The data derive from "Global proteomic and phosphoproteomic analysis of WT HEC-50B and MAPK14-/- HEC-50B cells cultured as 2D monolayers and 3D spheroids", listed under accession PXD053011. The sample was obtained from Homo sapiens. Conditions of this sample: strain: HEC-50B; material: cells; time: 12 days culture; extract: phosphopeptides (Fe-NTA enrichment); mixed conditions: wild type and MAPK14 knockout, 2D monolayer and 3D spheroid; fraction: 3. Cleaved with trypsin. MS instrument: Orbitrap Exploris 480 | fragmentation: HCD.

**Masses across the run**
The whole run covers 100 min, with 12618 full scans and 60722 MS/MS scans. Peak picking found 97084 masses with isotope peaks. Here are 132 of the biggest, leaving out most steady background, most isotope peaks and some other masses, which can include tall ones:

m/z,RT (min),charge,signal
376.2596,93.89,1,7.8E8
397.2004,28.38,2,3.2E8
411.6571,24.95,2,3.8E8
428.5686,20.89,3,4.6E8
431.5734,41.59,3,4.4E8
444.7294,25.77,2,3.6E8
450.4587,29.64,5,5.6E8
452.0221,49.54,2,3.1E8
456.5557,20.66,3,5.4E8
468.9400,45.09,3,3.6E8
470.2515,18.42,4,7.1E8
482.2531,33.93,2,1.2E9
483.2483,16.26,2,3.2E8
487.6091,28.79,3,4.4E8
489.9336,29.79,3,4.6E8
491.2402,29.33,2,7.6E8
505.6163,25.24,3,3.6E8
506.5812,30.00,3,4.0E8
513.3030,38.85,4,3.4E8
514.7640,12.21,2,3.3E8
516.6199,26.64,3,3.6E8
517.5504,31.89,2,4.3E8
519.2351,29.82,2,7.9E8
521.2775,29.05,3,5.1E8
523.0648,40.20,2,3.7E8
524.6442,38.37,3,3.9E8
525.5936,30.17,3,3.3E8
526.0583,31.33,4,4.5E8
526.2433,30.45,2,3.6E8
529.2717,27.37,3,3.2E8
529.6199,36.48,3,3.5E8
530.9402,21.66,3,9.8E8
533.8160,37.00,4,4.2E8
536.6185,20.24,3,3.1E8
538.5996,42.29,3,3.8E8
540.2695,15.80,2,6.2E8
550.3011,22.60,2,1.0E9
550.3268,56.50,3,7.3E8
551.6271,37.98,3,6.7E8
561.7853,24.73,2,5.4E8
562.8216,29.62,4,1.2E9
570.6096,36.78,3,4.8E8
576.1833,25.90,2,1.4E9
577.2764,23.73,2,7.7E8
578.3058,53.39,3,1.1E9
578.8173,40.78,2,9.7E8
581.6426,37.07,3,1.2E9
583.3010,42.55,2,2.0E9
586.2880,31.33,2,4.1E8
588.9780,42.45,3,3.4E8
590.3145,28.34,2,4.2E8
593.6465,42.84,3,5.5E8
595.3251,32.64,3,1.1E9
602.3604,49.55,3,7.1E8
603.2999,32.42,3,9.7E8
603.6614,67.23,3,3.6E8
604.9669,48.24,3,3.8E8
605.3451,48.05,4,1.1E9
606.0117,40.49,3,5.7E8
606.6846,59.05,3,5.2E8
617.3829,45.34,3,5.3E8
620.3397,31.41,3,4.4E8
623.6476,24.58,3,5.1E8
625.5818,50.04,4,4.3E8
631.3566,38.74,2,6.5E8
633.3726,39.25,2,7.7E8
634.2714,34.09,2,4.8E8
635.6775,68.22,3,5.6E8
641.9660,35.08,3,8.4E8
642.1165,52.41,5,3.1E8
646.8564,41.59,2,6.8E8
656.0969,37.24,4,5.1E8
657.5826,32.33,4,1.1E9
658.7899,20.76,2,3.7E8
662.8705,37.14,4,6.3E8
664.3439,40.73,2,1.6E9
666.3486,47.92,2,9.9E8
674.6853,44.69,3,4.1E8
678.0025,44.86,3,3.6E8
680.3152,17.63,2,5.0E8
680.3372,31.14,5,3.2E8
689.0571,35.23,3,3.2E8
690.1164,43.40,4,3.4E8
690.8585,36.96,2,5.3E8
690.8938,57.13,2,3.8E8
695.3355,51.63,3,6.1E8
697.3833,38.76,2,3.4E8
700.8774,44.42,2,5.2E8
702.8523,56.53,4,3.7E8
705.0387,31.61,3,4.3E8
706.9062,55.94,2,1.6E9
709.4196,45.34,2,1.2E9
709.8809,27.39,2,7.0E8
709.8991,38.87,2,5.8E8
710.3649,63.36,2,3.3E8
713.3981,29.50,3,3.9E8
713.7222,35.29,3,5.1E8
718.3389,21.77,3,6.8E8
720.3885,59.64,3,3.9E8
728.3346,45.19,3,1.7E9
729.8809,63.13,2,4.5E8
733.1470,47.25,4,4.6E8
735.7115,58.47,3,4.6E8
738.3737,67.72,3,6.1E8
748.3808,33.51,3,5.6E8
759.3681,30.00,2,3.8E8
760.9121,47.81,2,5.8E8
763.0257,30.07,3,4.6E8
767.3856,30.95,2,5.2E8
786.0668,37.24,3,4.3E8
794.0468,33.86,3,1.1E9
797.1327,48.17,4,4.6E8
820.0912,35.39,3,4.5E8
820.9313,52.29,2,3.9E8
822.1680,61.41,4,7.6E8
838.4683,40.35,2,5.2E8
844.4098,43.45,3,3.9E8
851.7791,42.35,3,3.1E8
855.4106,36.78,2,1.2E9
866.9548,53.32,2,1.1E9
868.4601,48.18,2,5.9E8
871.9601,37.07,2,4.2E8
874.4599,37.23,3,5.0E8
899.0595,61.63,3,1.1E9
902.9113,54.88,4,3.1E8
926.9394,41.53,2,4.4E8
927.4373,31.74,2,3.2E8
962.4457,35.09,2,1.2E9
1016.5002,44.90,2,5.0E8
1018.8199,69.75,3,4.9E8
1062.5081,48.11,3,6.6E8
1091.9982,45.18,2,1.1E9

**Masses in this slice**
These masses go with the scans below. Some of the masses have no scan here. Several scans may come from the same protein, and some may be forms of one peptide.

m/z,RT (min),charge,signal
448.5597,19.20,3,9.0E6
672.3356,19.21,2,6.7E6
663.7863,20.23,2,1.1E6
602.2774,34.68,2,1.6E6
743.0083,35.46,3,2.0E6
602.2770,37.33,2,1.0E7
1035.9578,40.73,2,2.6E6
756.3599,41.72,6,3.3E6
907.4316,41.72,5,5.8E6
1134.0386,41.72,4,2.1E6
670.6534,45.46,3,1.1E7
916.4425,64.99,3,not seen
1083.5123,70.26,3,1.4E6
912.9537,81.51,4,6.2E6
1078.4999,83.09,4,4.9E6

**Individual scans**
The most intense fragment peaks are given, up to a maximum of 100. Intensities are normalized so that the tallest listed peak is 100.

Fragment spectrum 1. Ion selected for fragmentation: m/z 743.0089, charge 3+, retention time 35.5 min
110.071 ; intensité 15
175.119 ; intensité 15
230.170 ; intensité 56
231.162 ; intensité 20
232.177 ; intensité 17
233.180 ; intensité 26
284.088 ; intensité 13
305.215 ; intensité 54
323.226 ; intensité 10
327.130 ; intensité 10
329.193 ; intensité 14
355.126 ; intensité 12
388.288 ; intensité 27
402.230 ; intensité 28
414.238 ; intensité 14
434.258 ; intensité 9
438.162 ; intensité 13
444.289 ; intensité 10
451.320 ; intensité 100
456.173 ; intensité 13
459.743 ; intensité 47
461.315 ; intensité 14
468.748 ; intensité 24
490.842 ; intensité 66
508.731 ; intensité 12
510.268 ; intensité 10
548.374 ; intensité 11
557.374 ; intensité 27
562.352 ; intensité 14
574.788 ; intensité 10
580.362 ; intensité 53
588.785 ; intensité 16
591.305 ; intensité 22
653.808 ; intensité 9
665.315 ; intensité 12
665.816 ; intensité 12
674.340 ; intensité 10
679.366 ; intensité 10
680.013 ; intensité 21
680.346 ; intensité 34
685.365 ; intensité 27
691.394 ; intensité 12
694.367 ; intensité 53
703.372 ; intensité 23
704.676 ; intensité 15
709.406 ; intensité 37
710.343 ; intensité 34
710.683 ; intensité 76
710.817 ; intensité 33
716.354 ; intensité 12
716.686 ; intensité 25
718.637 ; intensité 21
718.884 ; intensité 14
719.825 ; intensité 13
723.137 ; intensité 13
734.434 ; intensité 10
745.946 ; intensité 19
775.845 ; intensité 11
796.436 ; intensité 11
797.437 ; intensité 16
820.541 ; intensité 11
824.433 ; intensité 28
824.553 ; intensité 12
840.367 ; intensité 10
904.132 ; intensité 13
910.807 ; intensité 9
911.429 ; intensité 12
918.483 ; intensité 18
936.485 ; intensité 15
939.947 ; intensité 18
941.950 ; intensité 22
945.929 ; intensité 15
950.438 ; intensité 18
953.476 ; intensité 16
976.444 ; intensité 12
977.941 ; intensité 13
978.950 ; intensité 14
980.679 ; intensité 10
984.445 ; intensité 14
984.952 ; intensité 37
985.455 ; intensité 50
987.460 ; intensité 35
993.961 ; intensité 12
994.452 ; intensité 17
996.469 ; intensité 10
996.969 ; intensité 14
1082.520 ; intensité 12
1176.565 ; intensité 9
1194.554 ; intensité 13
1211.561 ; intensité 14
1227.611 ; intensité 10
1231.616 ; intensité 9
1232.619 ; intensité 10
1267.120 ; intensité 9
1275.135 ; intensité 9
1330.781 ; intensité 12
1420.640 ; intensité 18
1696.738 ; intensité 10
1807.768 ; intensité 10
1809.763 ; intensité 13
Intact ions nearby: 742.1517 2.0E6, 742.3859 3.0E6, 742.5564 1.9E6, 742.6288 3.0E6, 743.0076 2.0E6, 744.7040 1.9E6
Identified fragments: 231.162: b1++ | 305.215: tag ion | 402.230: b4-H3PO4++ | 451.320: y1+ | 459.743: b5-H3PO4++ | 461.315: b1+ | 508.731: b5++ | 557.374: b2-NH3+ | 562.352: y2-H2O+ | 580.362: y2+ | 588.785: b7-H3PO4++ | 691.394: y3-H2O+ | 709.406: y3+ | 710.343: precursor-H3PO4+++ | 710.683: precursor-H3PO4+++ M+1 | 710.817: b9-H3PO4++ | 734.434: b3+ | 824.433: y4+ | 918.483: b5-H3PO4+ | 953.476: y5+ | 1082.520: y6+ | 1176.565: b7-H3PO4+ | 1211.561: y7+ | 1420.640: b9-H3PO4+
Best candidate: [+304.2071]-RIC[+57.0215]S[+79.9663]DEEEDEEK[+304.2071]
P(correct): 99%
From: Ubinuclein-1 (UBN1, Q9NPG3)

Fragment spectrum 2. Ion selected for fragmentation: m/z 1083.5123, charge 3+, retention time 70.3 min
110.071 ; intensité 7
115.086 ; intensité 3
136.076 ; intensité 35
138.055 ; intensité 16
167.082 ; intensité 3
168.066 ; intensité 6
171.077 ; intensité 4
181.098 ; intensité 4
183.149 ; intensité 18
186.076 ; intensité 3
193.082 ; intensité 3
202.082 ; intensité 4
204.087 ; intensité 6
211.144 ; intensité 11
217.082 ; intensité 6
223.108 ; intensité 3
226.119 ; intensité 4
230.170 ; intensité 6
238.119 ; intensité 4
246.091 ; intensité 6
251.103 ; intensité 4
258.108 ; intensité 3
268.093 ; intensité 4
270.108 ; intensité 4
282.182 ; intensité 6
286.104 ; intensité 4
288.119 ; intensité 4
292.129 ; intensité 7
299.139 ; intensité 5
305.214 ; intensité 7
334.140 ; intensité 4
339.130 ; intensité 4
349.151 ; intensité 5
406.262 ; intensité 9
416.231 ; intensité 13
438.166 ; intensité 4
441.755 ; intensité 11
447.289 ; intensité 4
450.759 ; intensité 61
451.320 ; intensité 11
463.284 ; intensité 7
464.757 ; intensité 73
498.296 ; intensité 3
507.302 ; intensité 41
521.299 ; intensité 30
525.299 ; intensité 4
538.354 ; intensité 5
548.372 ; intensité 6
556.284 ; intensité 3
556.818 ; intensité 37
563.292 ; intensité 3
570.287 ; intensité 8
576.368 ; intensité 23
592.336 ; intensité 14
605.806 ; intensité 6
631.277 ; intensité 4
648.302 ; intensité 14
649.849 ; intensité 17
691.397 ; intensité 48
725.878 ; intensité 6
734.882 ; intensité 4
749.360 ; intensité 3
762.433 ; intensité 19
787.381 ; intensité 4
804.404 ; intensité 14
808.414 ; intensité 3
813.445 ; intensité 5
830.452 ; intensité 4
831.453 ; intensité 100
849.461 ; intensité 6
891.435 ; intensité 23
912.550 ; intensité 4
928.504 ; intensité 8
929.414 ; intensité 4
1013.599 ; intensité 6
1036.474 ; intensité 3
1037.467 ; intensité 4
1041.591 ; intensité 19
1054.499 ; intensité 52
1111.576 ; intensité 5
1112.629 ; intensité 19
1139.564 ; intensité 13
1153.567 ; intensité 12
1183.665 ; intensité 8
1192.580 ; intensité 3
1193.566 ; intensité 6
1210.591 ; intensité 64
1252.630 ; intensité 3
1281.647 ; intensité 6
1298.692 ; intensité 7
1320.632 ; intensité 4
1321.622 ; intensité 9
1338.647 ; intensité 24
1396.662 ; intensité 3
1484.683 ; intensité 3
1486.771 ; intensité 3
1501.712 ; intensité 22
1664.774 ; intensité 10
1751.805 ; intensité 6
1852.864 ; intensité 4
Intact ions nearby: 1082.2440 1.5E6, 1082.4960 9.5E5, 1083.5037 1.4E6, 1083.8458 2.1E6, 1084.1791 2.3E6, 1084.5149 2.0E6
Identified fragments: 136.076: Y immonium | 183.149: int PL-CO | 193.082: y2+ | 202.082: int NS | 211.144: int PL | 217.082: int DT | 223.108: int SY-CO | 246.091: int MN | 251.103: int SY | 258.108: int AAD | 270.108: int ADT-H2O | 282.182: int PLA | 288.119: int ADT | 292.129: int YQ | 305.214: tag ion | 349.151: int YQG | 406.262: b1+ | 438.166: y4+ | 463.284: b2+ | 548.372: a3+ | 576.368: b3+ | 631.277: y6-NH3+ | 648.302: y6+ | 691.397: b4+ | 762.433: b5+ | 787.381: y7-NH3+ | 804.404: y7+ | 831.453: b6-H3PO4+ | 891.435: y8+ | 928.504: b7-H3PO4+ | 929.414: y25+++ | 1037.467: y9-NH3+ | 1041.591: b8-H3PO4+ | 1054.499: y9+ | 1111.576: a8+ | 1112.629: b9-H3PO4+ | 1139.564: b8+ | 1153.567: y10+ | 1183.665: b10-H3PO4+ | 1193.566: y11-NH3+ | 1281.647: b10+ | 1298.692: b11-H3PO4+ | 1320.632: y12-H2O+ | 1321.622: y12-NH3+ | 1338.647: y12+ | 1396.662: b11+ | 1484.683: y13-NH3+ | 1486.771: b13-H3PO4+ | 1501.712: y13+ | 1664.774: y14+ | 1751.805: y15+ | 1852.864: y16+
Best candidate: [+304.2071]-TGLDAS[+79.9663]PLAADTSYYQGVYSRPIMNSS
P(correct): 99%
From: Hepatocyte nuclear factor 3-beta (FOXA2, Q9Y261)

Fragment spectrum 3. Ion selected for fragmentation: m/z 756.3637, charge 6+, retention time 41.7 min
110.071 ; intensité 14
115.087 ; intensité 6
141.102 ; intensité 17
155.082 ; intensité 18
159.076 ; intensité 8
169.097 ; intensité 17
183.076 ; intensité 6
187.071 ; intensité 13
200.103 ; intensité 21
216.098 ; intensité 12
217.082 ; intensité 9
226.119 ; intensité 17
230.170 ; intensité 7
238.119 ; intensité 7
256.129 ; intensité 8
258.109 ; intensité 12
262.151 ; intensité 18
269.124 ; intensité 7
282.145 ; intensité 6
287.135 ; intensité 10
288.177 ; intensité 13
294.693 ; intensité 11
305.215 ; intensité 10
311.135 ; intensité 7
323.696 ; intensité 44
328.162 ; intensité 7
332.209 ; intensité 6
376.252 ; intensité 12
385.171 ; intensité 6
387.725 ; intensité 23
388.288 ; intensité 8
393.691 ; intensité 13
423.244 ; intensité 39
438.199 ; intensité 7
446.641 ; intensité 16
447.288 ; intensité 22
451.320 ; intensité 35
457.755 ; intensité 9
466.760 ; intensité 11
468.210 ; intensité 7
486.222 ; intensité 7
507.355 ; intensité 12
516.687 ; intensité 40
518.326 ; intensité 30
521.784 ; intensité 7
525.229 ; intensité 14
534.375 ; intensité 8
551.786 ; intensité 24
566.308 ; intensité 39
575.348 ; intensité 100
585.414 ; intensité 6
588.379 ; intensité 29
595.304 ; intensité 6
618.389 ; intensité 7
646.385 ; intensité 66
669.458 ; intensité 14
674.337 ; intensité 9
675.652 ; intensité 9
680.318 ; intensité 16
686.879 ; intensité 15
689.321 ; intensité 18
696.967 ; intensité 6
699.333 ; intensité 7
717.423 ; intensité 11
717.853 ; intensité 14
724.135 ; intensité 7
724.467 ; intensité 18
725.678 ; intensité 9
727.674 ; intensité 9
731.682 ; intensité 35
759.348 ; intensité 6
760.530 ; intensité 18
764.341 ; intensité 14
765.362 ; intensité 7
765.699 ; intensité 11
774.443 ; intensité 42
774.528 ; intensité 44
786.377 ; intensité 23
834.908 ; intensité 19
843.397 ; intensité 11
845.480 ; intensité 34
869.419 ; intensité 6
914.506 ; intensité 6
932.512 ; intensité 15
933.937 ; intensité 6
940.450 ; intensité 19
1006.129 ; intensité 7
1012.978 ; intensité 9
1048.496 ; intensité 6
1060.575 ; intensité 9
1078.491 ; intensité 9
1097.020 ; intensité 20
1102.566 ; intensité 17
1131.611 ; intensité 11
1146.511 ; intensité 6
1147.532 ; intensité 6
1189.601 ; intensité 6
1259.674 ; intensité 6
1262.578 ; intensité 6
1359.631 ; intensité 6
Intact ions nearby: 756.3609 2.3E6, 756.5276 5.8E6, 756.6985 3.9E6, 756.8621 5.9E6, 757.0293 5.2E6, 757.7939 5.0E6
Identified fragments: 110.071: H immonium | 141.102: int PA-CO | 155.082: int GP | 159.076: int AS | 169.097: int PA | 187.071: int GE | 200.103: int AQ | 216.098: int SQ | 217.082: int SE | 226.119: int AGP | 238.119: int PAS-H2O | 256.129: int PAS | 258.109: int QE | 269.124: int QAS-H2O | 287.135: int QAS | 294.693: y2++ | 305.215: tag ion | 328.162: int QAQ | 376.252: b1+ | 385.171: int PASE | 423.244: y4++ | 447.288: b2+ | 451.320: y1+ | 486.222: int PASET | 518.326: b3+ | 551.786: y6++ | 575.348: b4+ | 588.379: y2+ | 595.304: y7++ | 618.389: a5+ | 646.385: b5+ | 674.337: y9++ | 717.423: y3+ | 717.853: y10++ | 764.341: y18+++ | 774.443: b6+ | 786.377: y11++ | 834.908: y12++ | 845.480: b7+ | 869.419: y13-H3PO4++ | 914.506: b8-H2O+ | 932.512: b8+ | 933.937: y14-H3PO4++ | 1012.978: y16-H3PO4++ | 1048.496: y17-H3PO4++ | 1060.575: b9+ | 1097.020: y18-H3PO4++ | 1102.566: y6+ | 1131.611: b10+ | 1189.601: y7+ | 1259.674: b11+
Best candidate: [+304.2071]-AAAGAQASQAQLGEAAGPASETPAGTES[+79.9663]PHSSASPC[+57.0215]QEHK[+304.2071]
P(correct): 98%
From: Hepatocyte nuclear factor 3-beta (FOXA2, Q9Y261)

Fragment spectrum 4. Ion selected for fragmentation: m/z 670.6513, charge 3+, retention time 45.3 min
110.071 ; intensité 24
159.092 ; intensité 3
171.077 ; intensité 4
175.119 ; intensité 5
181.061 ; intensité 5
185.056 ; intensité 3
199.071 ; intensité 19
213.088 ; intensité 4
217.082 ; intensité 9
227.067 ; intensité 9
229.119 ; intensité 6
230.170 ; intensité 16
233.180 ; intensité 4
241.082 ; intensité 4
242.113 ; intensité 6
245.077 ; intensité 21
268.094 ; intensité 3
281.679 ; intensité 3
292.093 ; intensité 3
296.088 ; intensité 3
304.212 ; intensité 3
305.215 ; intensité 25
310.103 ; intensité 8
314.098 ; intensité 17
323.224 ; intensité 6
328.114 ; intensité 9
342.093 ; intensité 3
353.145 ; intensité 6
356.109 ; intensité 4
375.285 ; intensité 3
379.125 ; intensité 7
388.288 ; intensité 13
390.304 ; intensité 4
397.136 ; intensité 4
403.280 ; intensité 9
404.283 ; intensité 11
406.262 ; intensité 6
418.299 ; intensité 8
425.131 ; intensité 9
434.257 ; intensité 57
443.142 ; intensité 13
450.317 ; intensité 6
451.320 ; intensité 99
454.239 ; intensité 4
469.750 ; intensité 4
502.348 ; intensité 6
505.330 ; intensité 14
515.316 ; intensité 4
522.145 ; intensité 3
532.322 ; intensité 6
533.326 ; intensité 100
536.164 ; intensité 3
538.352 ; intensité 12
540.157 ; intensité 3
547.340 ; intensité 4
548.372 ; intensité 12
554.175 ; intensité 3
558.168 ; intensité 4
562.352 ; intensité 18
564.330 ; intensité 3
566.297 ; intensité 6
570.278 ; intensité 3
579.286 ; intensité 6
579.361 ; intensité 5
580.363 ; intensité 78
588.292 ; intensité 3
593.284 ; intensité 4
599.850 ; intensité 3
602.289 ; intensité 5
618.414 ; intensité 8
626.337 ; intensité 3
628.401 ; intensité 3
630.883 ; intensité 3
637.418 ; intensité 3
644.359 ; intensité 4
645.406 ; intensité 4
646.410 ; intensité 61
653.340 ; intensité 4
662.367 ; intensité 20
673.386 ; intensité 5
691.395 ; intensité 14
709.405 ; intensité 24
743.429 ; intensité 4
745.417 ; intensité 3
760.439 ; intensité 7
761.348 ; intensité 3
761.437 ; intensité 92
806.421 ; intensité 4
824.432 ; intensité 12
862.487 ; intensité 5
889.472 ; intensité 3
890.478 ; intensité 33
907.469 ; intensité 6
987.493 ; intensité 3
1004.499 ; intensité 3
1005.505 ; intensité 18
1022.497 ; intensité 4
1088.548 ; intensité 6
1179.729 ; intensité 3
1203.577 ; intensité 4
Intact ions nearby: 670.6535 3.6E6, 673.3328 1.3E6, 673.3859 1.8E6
Identified fragments: 217.082: int DE-CO | 227.067: int DE-H2O | 229.119: int LD | 245.077: int DE | 281.679: y2-H2O++ | 305.215: tag ion | 406.262: a1+ | 434.257: b1+ | 451.320: y1+ | 454.239: y5-H3PO4++ | 505.330: a2+ | 515.316: b2-H2O+ | 533.326: b2+ | 562.352: y2-H2O+ | 580.363: y2+ | 618.414: a3+ | 628.401: b3-H2O+ | 646.410: b3+ | 691.395: y3-H2O+ | 709.405: y3+ | 743.429: b4-H2O+ | 761.437: b4+ | 806.421: y4-H2O+ | 824.432: y4+ | 862.487: a5+ | 890.478: b5+ | 907.469: y5-H3PO4+ | 987.493: b6-H2O+ | 1005.505: b6+ | 1022.497: y6-H3PO4+ | 1088.548: b7-H3PO4+ | 1203.577: b8-H3PO4+
Best candidate: [+304.2071]-EVLDEDT[+79.9663]DEEK[+304.2071]
P(correct): 99%
From: Rab GTPase-activating protein 1 (RABGAP1, Q9Y3P9)

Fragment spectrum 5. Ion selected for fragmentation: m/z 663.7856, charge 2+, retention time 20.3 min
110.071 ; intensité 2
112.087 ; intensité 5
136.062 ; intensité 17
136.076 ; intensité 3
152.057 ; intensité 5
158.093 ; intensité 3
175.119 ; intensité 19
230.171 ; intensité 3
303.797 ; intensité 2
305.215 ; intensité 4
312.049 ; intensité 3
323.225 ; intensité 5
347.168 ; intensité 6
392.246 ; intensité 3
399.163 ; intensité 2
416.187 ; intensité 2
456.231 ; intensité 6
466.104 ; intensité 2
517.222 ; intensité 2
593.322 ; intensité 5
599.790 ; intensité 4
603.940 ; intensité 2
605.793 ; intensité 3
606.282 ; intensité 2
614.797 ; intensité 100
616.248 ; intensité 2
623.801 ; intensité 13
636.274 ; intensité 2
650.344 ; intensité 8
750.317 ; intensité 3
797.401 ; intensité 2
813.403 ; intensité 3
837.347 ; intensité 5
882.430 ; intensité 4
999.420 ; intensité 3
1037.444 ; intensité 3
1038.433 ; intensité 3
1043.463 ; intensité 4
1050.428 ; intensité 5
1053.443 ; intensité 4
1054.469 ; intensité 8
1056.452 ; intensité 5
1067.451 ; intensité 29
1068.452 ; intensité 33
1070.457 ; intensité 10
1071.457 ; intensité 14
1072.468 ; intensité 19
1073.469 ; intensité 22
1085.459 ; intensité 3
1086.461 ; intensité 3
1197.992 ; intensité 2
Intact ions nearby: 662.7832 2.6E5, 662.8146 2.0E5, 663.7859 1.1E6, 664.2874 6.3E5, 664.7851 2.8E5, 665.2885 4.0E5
Identified fragments: 112.087: R-NH3 immonium | 136.076: Y immonium | 158.093: y1-NH3+ | 175.119: y1+ | 305.215: tag ion | 347.168: y3+ | 392.246: b1+ | 416.187: y4-H3PO4+ | 593.322: b4+ | 614.797: precursor-H3PO4++ | 636.274: y6-H3PO4+ | 650.344: b5+ | 750.317: y8-H3PO4+ | 813.403: b6+ | 837.347: y9-H3PO4+ | 882.430: b7-H3PO4+ | 1054.469: b9-H3PO4+
Best candidate: [+304.2071]-SSGGGYS[+79.9663]GDR
P(correct): 99%
From: TATA-binding protein-associated factor 2N (TAF15, Q92804)

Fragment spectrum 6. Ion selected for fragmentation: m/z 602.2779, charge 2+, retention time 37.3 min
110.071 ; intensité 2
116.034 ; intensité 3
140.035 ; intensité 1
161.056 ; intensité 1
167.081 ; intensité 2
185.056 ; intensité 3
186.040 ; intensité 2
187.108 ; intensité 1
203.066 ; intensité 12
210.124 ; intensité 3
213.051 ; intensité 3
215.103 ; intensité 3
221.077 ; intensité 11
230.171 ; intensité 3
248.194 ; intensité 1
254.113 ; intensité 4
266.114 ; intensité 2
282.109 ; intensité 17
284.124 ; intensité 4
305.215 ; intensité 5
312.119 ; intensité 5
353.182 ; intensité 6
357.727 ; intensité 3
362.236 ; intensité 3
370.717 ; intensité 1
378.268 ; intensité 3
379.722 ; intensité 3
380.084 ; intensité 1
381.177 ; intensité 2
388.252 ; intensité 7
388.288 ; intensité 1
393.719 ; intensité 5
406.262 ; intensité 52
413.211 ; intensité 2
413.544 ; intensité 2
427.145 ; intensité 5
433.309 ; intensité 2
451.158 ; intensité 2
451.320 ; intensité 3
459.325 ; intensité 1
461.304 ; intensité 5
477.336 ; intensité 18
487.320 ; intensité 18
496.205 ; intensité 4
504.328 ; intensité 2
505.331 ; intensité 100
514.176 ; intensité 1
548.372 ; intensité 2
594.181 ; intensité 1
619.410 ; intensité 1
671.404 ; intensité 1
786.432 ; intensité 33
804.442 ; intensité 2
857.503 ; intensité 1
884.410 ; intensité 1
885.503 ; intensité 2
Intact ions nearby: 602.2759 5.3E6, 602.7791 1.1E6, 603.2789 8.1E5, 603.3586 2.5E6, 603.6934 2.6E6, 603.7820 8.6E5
Identified fragments: 187.108: int DV-CO | 203.066: y2-H2O+ | 215.103: int DV | 221.077: y2+ | 305.215: tag ion | 378.268: a1+ | 380.084: int PS[+79.9663]D | 406.262: b1+ | 477.336: a2+ | 487.320: b2-H2O+ | 505.331: b2+ | 594.181: int PS[+79.9663]DVD | 671.404: b4-H3PO4+ | 786.432: b5-H3PO4+ | 884.410: b5+ | 885.503: b6-H3PO4+
Best candidate: [+304.2071]-TVPS[+79.9663]DVDS
P(correct): 99%
From: Receptor expression-enhancing protein 4 (REEP4, Q9H6H4)

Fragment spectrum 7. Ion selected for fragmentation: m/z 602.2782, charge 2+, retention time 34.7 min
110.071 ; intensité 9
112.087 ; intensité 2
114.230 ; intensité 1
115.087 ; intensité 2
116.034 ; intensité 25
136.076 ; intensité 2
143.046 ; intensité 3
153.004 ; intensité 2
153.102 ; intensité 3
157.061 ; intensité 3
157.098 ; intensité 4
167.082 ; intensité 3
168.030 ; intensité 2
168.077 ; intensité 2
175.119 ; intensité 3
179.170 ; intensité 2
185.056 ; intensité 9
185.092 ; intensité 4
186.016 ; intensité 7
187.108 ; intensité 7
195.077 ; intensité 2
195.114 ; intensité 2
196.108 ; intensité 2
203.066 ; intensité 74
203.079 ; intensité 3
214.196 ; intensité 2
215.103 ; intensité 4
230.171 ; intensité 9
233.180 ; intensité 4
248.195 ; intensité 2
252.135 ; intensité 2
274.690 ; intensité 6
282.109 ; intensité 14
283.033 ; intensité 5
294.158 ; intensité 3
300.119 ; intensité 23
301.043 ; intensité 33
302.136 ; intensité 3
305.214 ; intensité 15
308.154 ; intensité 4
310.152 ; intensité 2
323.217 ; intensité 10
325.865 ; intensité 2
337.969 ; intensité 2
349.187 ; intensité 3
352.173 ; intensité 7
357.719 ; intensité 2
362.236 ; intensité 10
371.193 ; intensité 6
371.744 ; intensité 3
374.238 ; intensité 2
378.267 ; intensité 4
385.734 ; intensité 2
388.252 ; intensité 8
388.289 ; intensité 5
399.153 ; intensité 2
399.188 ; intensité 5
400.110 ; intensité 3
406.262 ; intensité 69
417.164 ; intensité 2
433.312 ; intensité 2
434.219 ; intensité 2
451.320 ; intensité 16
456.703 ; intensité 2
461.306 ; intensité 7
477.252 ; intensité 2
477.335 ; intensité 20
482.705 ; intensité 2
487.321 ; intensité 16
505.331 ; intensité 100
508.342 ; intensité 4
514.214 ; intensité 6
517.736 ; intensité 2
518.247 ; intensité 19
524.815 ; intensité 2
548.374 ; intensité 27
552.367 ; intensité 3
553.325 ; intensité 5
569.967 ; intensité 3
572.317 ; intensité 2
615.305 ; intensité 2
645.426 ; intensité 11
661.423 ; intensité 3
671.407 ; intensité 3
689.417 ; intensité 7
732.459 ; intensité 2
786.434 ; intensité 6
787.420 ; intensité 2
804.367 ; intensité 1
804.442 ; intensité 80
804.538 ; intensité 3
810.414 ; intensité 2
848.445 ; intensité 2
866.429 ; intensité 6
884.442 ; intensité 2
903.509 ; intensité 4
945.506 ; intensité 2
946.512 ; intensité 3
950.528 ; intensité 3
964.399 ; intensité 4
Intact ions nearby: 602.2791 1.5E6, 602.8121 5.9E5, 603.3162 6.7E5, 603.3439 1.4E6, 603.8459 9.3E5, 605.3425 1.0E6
Identified fragments: 157.098: int PS-CO | 167.082: int PS-H2O | 185.092: int PS | 186.016: y1+ | 187.108: int DV-CO | 203.066: y2-H3PO4+ | 215.103: int DV | 282.109: int PSD-H2O | 283.033: y2-H2O+ | 300.119: int PSD | 301.043: y2+ | 302.136: y3-H3PO4+ | 305.214: tag ion | 378.267: a1+ | 399.188: int VPSD | 400.110: y3+ | 406.262: b1+ | 417.164: y4-H3PO4+ | 477.335: a2+ | 487.321: b2-H2O+ | 505.331: b2+ | 514.214: int PSDVD | 661.423: a4+ | 671.407: b4-H2O+ | 689.417: b4+ | 786.434: b5-H2O+ | 804.442: b5+ | 903.509: b6+
Best candidate: [+304.2071]-TVPSDVDS[+79.9663]
P(correct): 99%
From: Receptor expression-enhancing protein 4 (REEP4, Q9H6H4)

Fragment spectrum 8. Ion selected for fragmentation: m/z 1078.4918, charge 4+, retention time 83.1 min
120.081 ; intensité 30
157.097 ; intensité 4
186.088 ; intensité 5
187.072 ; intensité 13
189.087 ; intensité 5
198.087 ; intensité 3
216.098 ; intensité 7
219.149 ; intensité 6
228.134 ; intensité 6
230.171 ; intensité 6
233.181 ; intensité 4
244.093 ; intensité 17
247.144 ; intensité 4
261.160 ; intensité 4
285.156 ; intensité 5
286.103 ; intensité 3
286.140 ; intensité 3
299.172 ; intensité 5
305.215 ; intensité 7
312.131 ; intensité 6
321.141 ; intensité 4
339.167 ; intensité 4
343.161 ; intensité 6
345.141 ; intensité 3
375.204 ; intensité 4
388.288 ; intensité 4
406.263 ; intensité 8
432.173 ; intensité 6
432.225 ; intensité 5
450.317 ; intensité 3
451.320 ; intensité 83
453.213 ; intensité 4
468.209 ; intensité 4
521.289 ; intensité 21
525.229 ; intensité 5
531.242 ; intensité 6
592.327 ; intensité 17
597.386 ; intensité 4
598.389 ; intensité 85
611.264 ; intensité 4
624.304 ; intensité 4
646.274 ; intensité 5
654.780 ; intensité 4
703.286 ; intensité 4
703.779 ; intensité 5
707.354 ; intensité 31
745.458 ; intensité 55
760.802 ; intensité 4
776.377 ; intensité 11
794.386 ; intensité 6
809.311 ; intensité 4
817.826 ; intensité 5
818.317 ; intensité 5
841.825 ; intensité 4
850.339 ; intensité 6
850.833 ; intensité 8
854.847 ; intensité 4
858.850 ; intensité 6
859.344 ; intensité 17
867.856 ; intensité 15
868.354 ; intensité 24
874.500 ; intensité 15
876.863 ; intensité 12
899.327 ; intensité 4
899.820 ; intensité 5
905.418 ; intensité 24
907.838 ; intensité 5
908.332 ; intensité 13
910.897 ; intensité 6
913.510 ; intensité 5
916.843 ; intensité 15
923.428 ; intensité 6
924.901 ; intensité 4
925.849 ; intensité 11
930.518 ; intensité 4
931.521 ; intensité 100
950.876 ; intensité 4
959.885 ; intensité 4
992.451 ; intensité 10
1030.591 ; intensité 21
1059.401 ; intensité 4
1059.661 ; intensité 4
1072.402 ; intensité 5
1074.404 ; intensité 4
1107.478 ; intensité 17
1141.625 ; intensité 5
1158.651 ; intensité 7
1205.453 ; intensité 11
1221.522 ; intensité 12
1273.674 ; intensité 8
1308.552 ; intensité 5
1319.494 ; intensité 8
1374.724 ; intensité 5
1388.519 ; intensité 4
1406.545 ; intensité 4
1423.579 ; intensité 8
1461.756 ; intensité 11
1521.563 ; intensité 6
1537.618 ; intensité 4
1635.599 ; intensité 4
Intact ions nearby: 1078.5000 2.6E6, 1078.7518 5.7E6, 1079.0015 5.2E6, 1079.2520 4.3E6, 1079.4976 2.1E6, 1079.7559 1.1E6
Identified fragments: 120.081: F immonium | 157.097: int GV | 186.088: int QG | 187.072: int DA | 189.087: int ST | 198.087: int NT-H2O | 216.098: int NT | 219.149: int FV-CO | 228.134: int VQ | 244.093: int DQ | 247.144: int FV | 261.160: int IF | 285.156: int VQG | 286.140: int EGV | 299.172: int QGL | 305.215: tag ion | 343.161: int DQV | 345.141: int TDQ | 375.204: int FVQ | 406.263: b1+ | 432.173: int STDQ | 432.225: int FVQG | 451.320: y1+ | 521.289: b2+ | 592.327: b3+ | 598.389: y2+ | 707.354: b4+ | 745.458: y3+ | 776.377: b5-H2O+ | 794.386: b5+ | 874.500: y4+ | 905.418: b6-H2O+ | 913.510: y5-H2O+ | 923.428: b6+ | 931.521: y5+ | 992.451: b7-H3PO4+ | 1030.591: y6+ | 1107.478: b8-H3PO4+ | 1141.625: y7-NH3+ | 1158.651: y7+ | 1205.453: b8+ | 1221.522: b9-H3PO4+ | 1273.674: y8+ | 1308.552: b10-H3PO4+ | 1319.494: b9+ | 1374.724: y9+ | 1388.519: b10-H2O+ | 1423.579: b11-H3PO4+ | 1461.756: y10+ | 1521.563: b11+ | 1537.618: b12-H3PO4+ | 1635.599: b12+
Best candidate: [+304.2071]-TDADSES[+79.9663]DNSDNNTIFVQGLGEGVSTDQVGEFFK[+304.2071]
P(correct): 80%
Close rivals: [+304.2071]-TDADS[+79.9663]ESDNSDNNTIFVQGLGEGVSTDQVGEFFK[+304.2071] (confidence 5%)
From: TATA-binding protein-associated factor 2N (TAF15, Q92804)

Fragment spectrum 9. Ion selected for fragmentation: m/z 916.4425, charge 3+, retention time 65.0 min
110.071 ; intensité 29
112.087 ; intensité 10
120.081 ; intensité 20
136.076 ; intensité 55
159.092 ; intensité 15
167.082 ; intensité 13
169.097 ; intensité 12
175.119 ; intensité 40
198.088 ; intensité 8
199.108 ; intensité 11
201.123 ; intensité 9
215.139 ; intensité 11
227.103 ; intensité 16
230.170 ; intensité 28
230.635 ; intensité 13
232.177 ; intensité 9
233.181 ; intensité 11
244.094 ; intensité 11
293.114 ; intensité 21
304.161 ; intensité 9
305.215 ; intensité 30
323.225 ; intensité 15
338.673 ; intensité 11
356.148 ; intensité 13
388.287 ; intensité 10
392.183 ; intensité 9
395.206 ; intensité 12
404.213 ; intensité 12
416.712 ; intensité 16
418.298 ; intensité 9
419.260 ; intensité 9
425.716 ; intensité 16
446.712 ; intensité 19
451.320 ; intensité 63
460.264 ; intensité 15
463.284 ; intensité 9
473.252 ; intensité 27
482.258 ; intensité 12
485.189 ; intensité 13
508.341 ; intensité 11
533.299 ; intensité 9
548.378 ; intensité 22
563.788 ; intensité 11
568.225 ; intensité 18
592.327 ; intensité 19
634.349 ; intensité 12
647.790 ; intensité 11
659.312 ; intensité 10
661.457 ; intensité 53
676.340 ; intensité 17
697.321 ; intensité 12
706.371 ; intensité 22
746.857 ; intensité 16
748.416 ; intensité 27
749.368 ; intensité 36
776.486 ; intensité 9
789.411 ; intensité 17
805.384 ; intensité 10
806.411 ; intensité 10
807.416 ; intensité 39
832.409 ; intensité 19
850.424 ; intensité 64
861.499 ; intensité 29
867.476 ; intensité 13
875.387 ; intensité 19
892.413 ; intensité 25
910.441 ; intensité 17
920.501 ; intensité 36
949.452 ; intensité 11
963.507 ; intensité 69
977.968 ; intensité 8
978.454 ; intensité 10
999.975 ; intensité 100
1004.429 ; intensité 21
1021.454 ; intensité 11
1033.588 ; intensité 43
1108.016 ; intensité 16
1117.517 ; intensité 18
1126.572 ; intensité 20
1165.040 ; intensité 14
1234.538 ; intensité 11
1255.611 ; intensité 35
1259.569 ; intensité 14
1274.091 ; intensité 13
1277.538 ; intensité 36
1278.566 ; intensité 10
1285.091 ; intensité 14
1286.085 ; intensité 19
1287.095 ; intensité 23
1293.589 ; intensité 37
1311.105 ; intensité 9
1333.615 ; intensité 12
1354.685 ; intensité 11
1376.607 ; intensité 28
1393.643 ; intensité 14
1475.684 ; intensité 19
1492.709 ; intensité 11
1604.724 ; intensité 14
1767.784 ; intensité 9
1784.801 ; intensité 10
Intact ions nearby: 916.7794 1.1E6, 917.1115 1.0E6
Identified fragments: 112.087: R-NH3 immonium | 136.076: Y immonium | 175.119: y1+ | 215.139: int TL | 230.635: y3++ | 293.114: int YE | 304.161: y2+ | 305.215: tag ion | 338.673: y5++ | 392.183: int YEV | 419.260: b1+ | 446.712: y7++ | 460.264: y3+ | 533.299: b2+ | 634.349: b3+ | 647.790: y10++ | 659.312: y5-NH3+ | 676.340: y5+ | 697.321: y11++ | 746.857: y12++ | 749.368: b4+ | 805.384: y6+ | 832.409: b5-H2O+ | 850.424: b5+ | 875.387: y7-NH3+ | 892.413: y7+ | 910.441: precursor-H2O+++ | 949.452: y15++ | 963.507: b6+ | 999.975: y16++ | 1004.429: y8-NH3+ | 1021.454: y8+ | 1108.016: y18++ | 1117.517: y9-NH3+ | 1126.572: b7+ | 1165.040: y19++ | 1255.611: b8+ | 1277.538: y10-NH3+ | 1287.095: b19++ | 1354.685: b9+ | 1376.607: y11-NH3+ | 1393.643: y11+ | 1475.684: y12-NH3+ | 1492.709: y12+ | 1604.724: y13-NH3+ | 1767.784: y14-NH3+ | 1784.801: y14+
Best candidate: [+304.2071]-NNTDTLYEVVC[+57.0215]LESESERER
P(correct): 99%
From: Rab GTPase-activating protein 1 (RABGAP1, Q9Y3P9)

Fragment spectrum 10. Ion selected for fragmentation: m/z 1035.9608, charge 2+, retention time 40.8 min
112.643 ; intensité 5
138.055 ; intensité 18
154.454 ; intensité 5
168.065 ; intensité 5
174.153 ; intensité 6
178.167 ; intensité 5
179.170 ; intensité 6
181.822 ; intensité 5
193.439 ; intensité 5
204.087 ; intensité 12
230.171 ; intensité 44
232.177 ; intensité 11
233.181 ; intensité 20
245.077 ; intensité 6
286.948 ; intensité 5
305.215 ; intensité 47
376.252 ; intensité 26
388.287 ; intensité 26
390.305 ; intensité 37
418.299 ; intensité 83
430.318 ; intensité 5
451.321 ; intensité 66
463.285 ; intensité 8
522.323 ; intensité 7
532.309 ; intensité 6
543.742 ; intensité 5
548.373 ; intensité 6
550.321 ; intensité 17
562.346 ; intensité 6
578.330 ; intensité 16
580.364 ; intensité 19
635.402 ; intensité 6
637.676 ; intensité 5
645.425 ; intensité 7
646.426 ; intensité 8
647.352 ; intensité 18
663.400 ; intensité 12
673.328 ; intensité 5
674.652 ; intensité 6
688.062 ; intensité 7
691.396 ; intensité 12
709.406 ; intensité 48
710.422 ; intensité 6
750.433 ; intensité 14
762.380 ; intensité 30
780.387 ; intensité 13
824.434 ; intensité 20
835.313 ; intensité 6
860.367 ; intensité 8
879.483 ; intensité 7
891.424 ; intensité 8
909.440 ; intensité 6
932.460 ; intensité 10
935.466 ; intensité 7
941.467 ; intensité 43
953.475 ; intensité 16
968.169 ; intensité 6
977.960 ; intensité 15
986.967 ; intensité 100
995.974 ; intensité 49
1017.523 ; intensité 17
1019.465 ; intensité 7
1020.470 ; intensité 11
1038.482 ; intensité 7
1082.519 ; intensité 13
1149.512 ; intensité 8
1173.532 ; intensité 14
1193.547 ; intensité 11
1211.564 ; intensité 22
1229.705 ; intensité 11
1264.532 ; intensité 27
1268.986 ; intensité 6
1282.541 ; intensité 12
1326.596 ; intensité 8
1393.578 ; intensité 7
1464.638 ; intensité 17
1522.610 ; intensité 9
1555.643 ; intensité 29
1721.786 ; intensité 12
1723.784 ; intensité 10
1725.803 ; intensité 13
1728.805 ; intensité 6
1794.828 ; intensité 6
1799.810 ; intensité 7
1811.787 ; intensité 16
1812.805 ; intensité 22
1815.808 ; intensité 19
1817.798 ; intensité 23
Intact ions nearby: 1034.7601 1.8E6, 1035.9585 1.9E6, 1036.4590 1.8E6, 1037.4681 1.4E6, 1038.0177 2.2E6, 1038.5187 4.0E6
Relative to scan 1, this peptide measures about 156.10 Da lighter. The peaks in common include that scan's y1+, y2+, y3+, y4+, y5+, y6+ and y7+. Shifted by that mass: that scan's b3+ to 578.330 (b2+ here).
Identified fragments: 245.077: int DE | 305.215: tag ion | 390.305: a1+ | 418.299: b1+ | 451.321: y1+ | 578.330: b2+ | 580.364: y2+ | 647.352: b3-H3PO4+ | 691.396: y3-H2O+ | 709.406: y3+ | 762.380: b4-H3PO4+ | 824.434: y4+ | 891.424: b5-H3PO4+ | 935.466: y5-H2O+ | 953.475: y5+ | 986.967: precursor-H3PO4++ | 1020.470: b6-H3PO4+ | 1082.519: y6+ | 1149.512: b7-H3PO4+ | 1193.547: y7-H2O+ | 1211.564: y7+ | 1264.532: b8-H3PO4+ | 1326.596: y8+ | 1393.578: b9-H3PO4+ | 1522.610: b10-H3PO4+ | 1555.643: y10-H3PO4+
Best candidate: [+304.2071]-IC[+57.0215]S[+79.9663]DEEEDEEK[+304.2071]
P(correct): 99%
From: Ubinuclein-1 (UBN1, Q9NPG3)

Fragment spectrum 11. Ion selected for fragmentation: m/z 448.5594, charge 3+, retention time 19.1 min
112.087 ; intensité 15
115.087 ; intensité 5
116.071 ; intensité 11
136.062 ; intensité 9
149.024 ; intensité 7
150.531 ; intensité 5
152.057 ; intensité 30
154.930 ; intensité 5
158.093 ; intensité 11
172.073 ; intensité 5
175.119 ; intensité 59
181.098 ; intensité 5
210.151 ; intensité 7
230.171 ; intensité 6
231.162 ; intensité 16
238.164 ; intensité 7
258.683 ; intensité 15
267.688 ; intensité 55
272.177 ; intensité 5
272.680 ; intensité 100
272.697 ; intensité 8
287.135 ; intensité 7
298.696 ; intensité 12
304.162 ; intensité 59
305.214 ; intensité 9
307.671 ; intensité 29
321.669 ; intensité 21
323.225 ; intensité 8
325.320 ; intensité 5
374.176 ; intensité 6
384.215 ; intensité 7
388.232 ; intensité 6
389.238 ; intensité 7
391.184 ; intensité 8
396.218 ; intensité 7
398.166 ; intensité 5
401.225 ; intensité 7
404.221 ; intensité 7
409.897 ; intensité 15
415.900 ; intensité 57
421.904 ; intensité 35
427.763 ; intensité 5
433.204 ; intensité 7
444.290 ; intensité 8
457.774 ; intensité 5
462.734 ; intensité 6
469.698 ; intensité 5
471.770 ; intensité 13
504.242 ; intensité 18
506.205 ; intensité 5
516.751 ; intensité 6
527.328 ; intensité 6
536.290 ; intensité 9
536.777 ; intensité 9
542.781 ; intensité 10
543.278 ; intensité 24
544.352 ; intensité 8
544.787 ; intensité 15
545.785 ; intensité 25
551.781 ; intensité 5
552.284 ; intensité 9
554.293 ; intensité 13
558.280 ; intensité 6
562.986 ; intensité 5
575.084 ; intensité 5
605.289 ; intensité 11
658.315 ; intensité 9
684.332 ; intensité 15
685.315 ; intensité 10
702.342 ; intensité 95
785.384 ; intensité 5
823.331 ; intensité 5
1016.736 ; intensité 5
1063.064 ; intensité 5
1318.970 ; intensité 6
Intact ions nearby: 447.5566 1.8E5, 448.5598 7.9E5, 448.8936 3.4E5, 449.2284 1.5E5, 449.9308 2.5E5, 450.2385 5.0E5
Identified fragments: 112.087: R-NH3 immonium | 158.093: y1-NH3+ | 175.119: y1+ | 231.162: b1++ | 272.680: b2-H3PO4++ | 287.135: y2-NH3+ | 304.162: y2+ | 305.214: tag ion | 321.669: b2++ | 415.900: precursor-H3PO4+++ | 433.204: y3+ | 471.770: b6-H3PO4++ | 504.242: y4+ | 536.290: b7-H3PO4++ | 544.352: b2-H3PO4+ | 605.289: y5+ | 684.332: y6-H2O+ | 685.315: y6-NH3+ | 702.342: y6+ | 785.384: y7-H3PO4+
Best candidate: [+304.2071]-RT[+79.9663]PTAEER
P(correct): 99%
From: Alpha-ketoglutarate-dependent dioxygenase FTO (FTO, Q9C0B1)

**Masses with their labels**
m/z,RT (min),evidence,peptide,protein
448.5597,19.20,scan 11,[+304.2071]-RT[+79.9663]PTAEER,FTO
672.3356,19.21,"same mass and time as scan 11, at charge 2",[+304.2071]-RT[+79.9663]PTAEER,FTO
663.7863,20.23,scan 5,[+304.2071]-SSGGGYS[+79.9663]GDR,TAF15
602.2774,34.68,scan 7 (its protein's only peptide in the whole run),[+304.2071]-TVPSDVDS[+79.9663],REEP4 (rests on one peptide)
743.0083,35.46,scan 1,[+304.2071]-RIC[+57.0215]S[+79.9663]DEEEDEEK[+304.2071],UBN1
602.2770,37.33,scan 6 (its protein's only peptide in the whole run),[+304.2071]-TVPS[+79.9663]DVDS,REEP4 (rests on one peptide)
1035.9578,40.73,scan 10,[+304.2071]-IC[+57.0215]S[+79.9663]DEEEDEEK[+304.2071],UBN1
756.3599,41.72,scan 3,[+304.2071]-AAAGAQASQAQLGEAAGPASETPAGTES[+79.9663]PHSSASPC[+57.0215]QEHK[+304.2071],FOXA2
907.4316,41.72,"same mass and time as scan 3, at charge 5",[+304.2071]-AAAGAQASQAQLGEAAGPASETPAGTES[+79.9663]PHSSASPC[+57.0215]QEHK[+304.2071],FOXA2
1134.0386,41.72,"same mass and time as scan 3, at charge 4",[+304.2071]-AAAGAQASQAQLGEAAGPASETPAGTES[+79.9663]PHSSASPC[+57.0215]QEHK[+304.2071],FOXA2
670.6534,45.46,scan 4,[+304.2071]-EVLDEDT[+79.9663]DEEK[+304.2071],RABGAP1
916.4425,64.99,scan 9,[+304.2071]-NNTDTLYEVVC[+57.0215]LESESERER,RABGAP1
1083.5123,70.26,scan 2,[+304.2071]-TGLDAS[+79.9663]PLAADTSYYQGVYSRPIMNSS,FOXA2
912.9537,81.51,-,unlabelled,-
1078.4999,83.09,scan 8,[+304.2071]-TDADSES[+79.9663]DNSDNNTIFVQGLGEGVSTDQVGEFFK[+304.2071] (site uncertain),TAF15

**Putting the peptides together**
- Scans 1 and 10: 2 peptides of Ubinuclein-1 (UBN1, Q9NPG3). These scans cover residues 490-501 of its 1134 residues.
- Scans 2 and 3: 2 peptides of Hepatocyte nuclear factor 3-beta (FOXA2, Q9Y261). These scans cover residues 276-315 and 431-457 of its 457 residues.
- Scans 4 and 9: 2 peptides of Rab GTPase-activating protein 1 (RABGAP1, Q9Y3P9). These scans cover residues 466-485 and 990-1000 of its 1069 residues.
- Scans 5 and 8: 2 peptides of TATA-binding protein-associated factor 2N (TAF15, Q92804). These scans cover residues 222-255 and 432-441 of its 592 residues.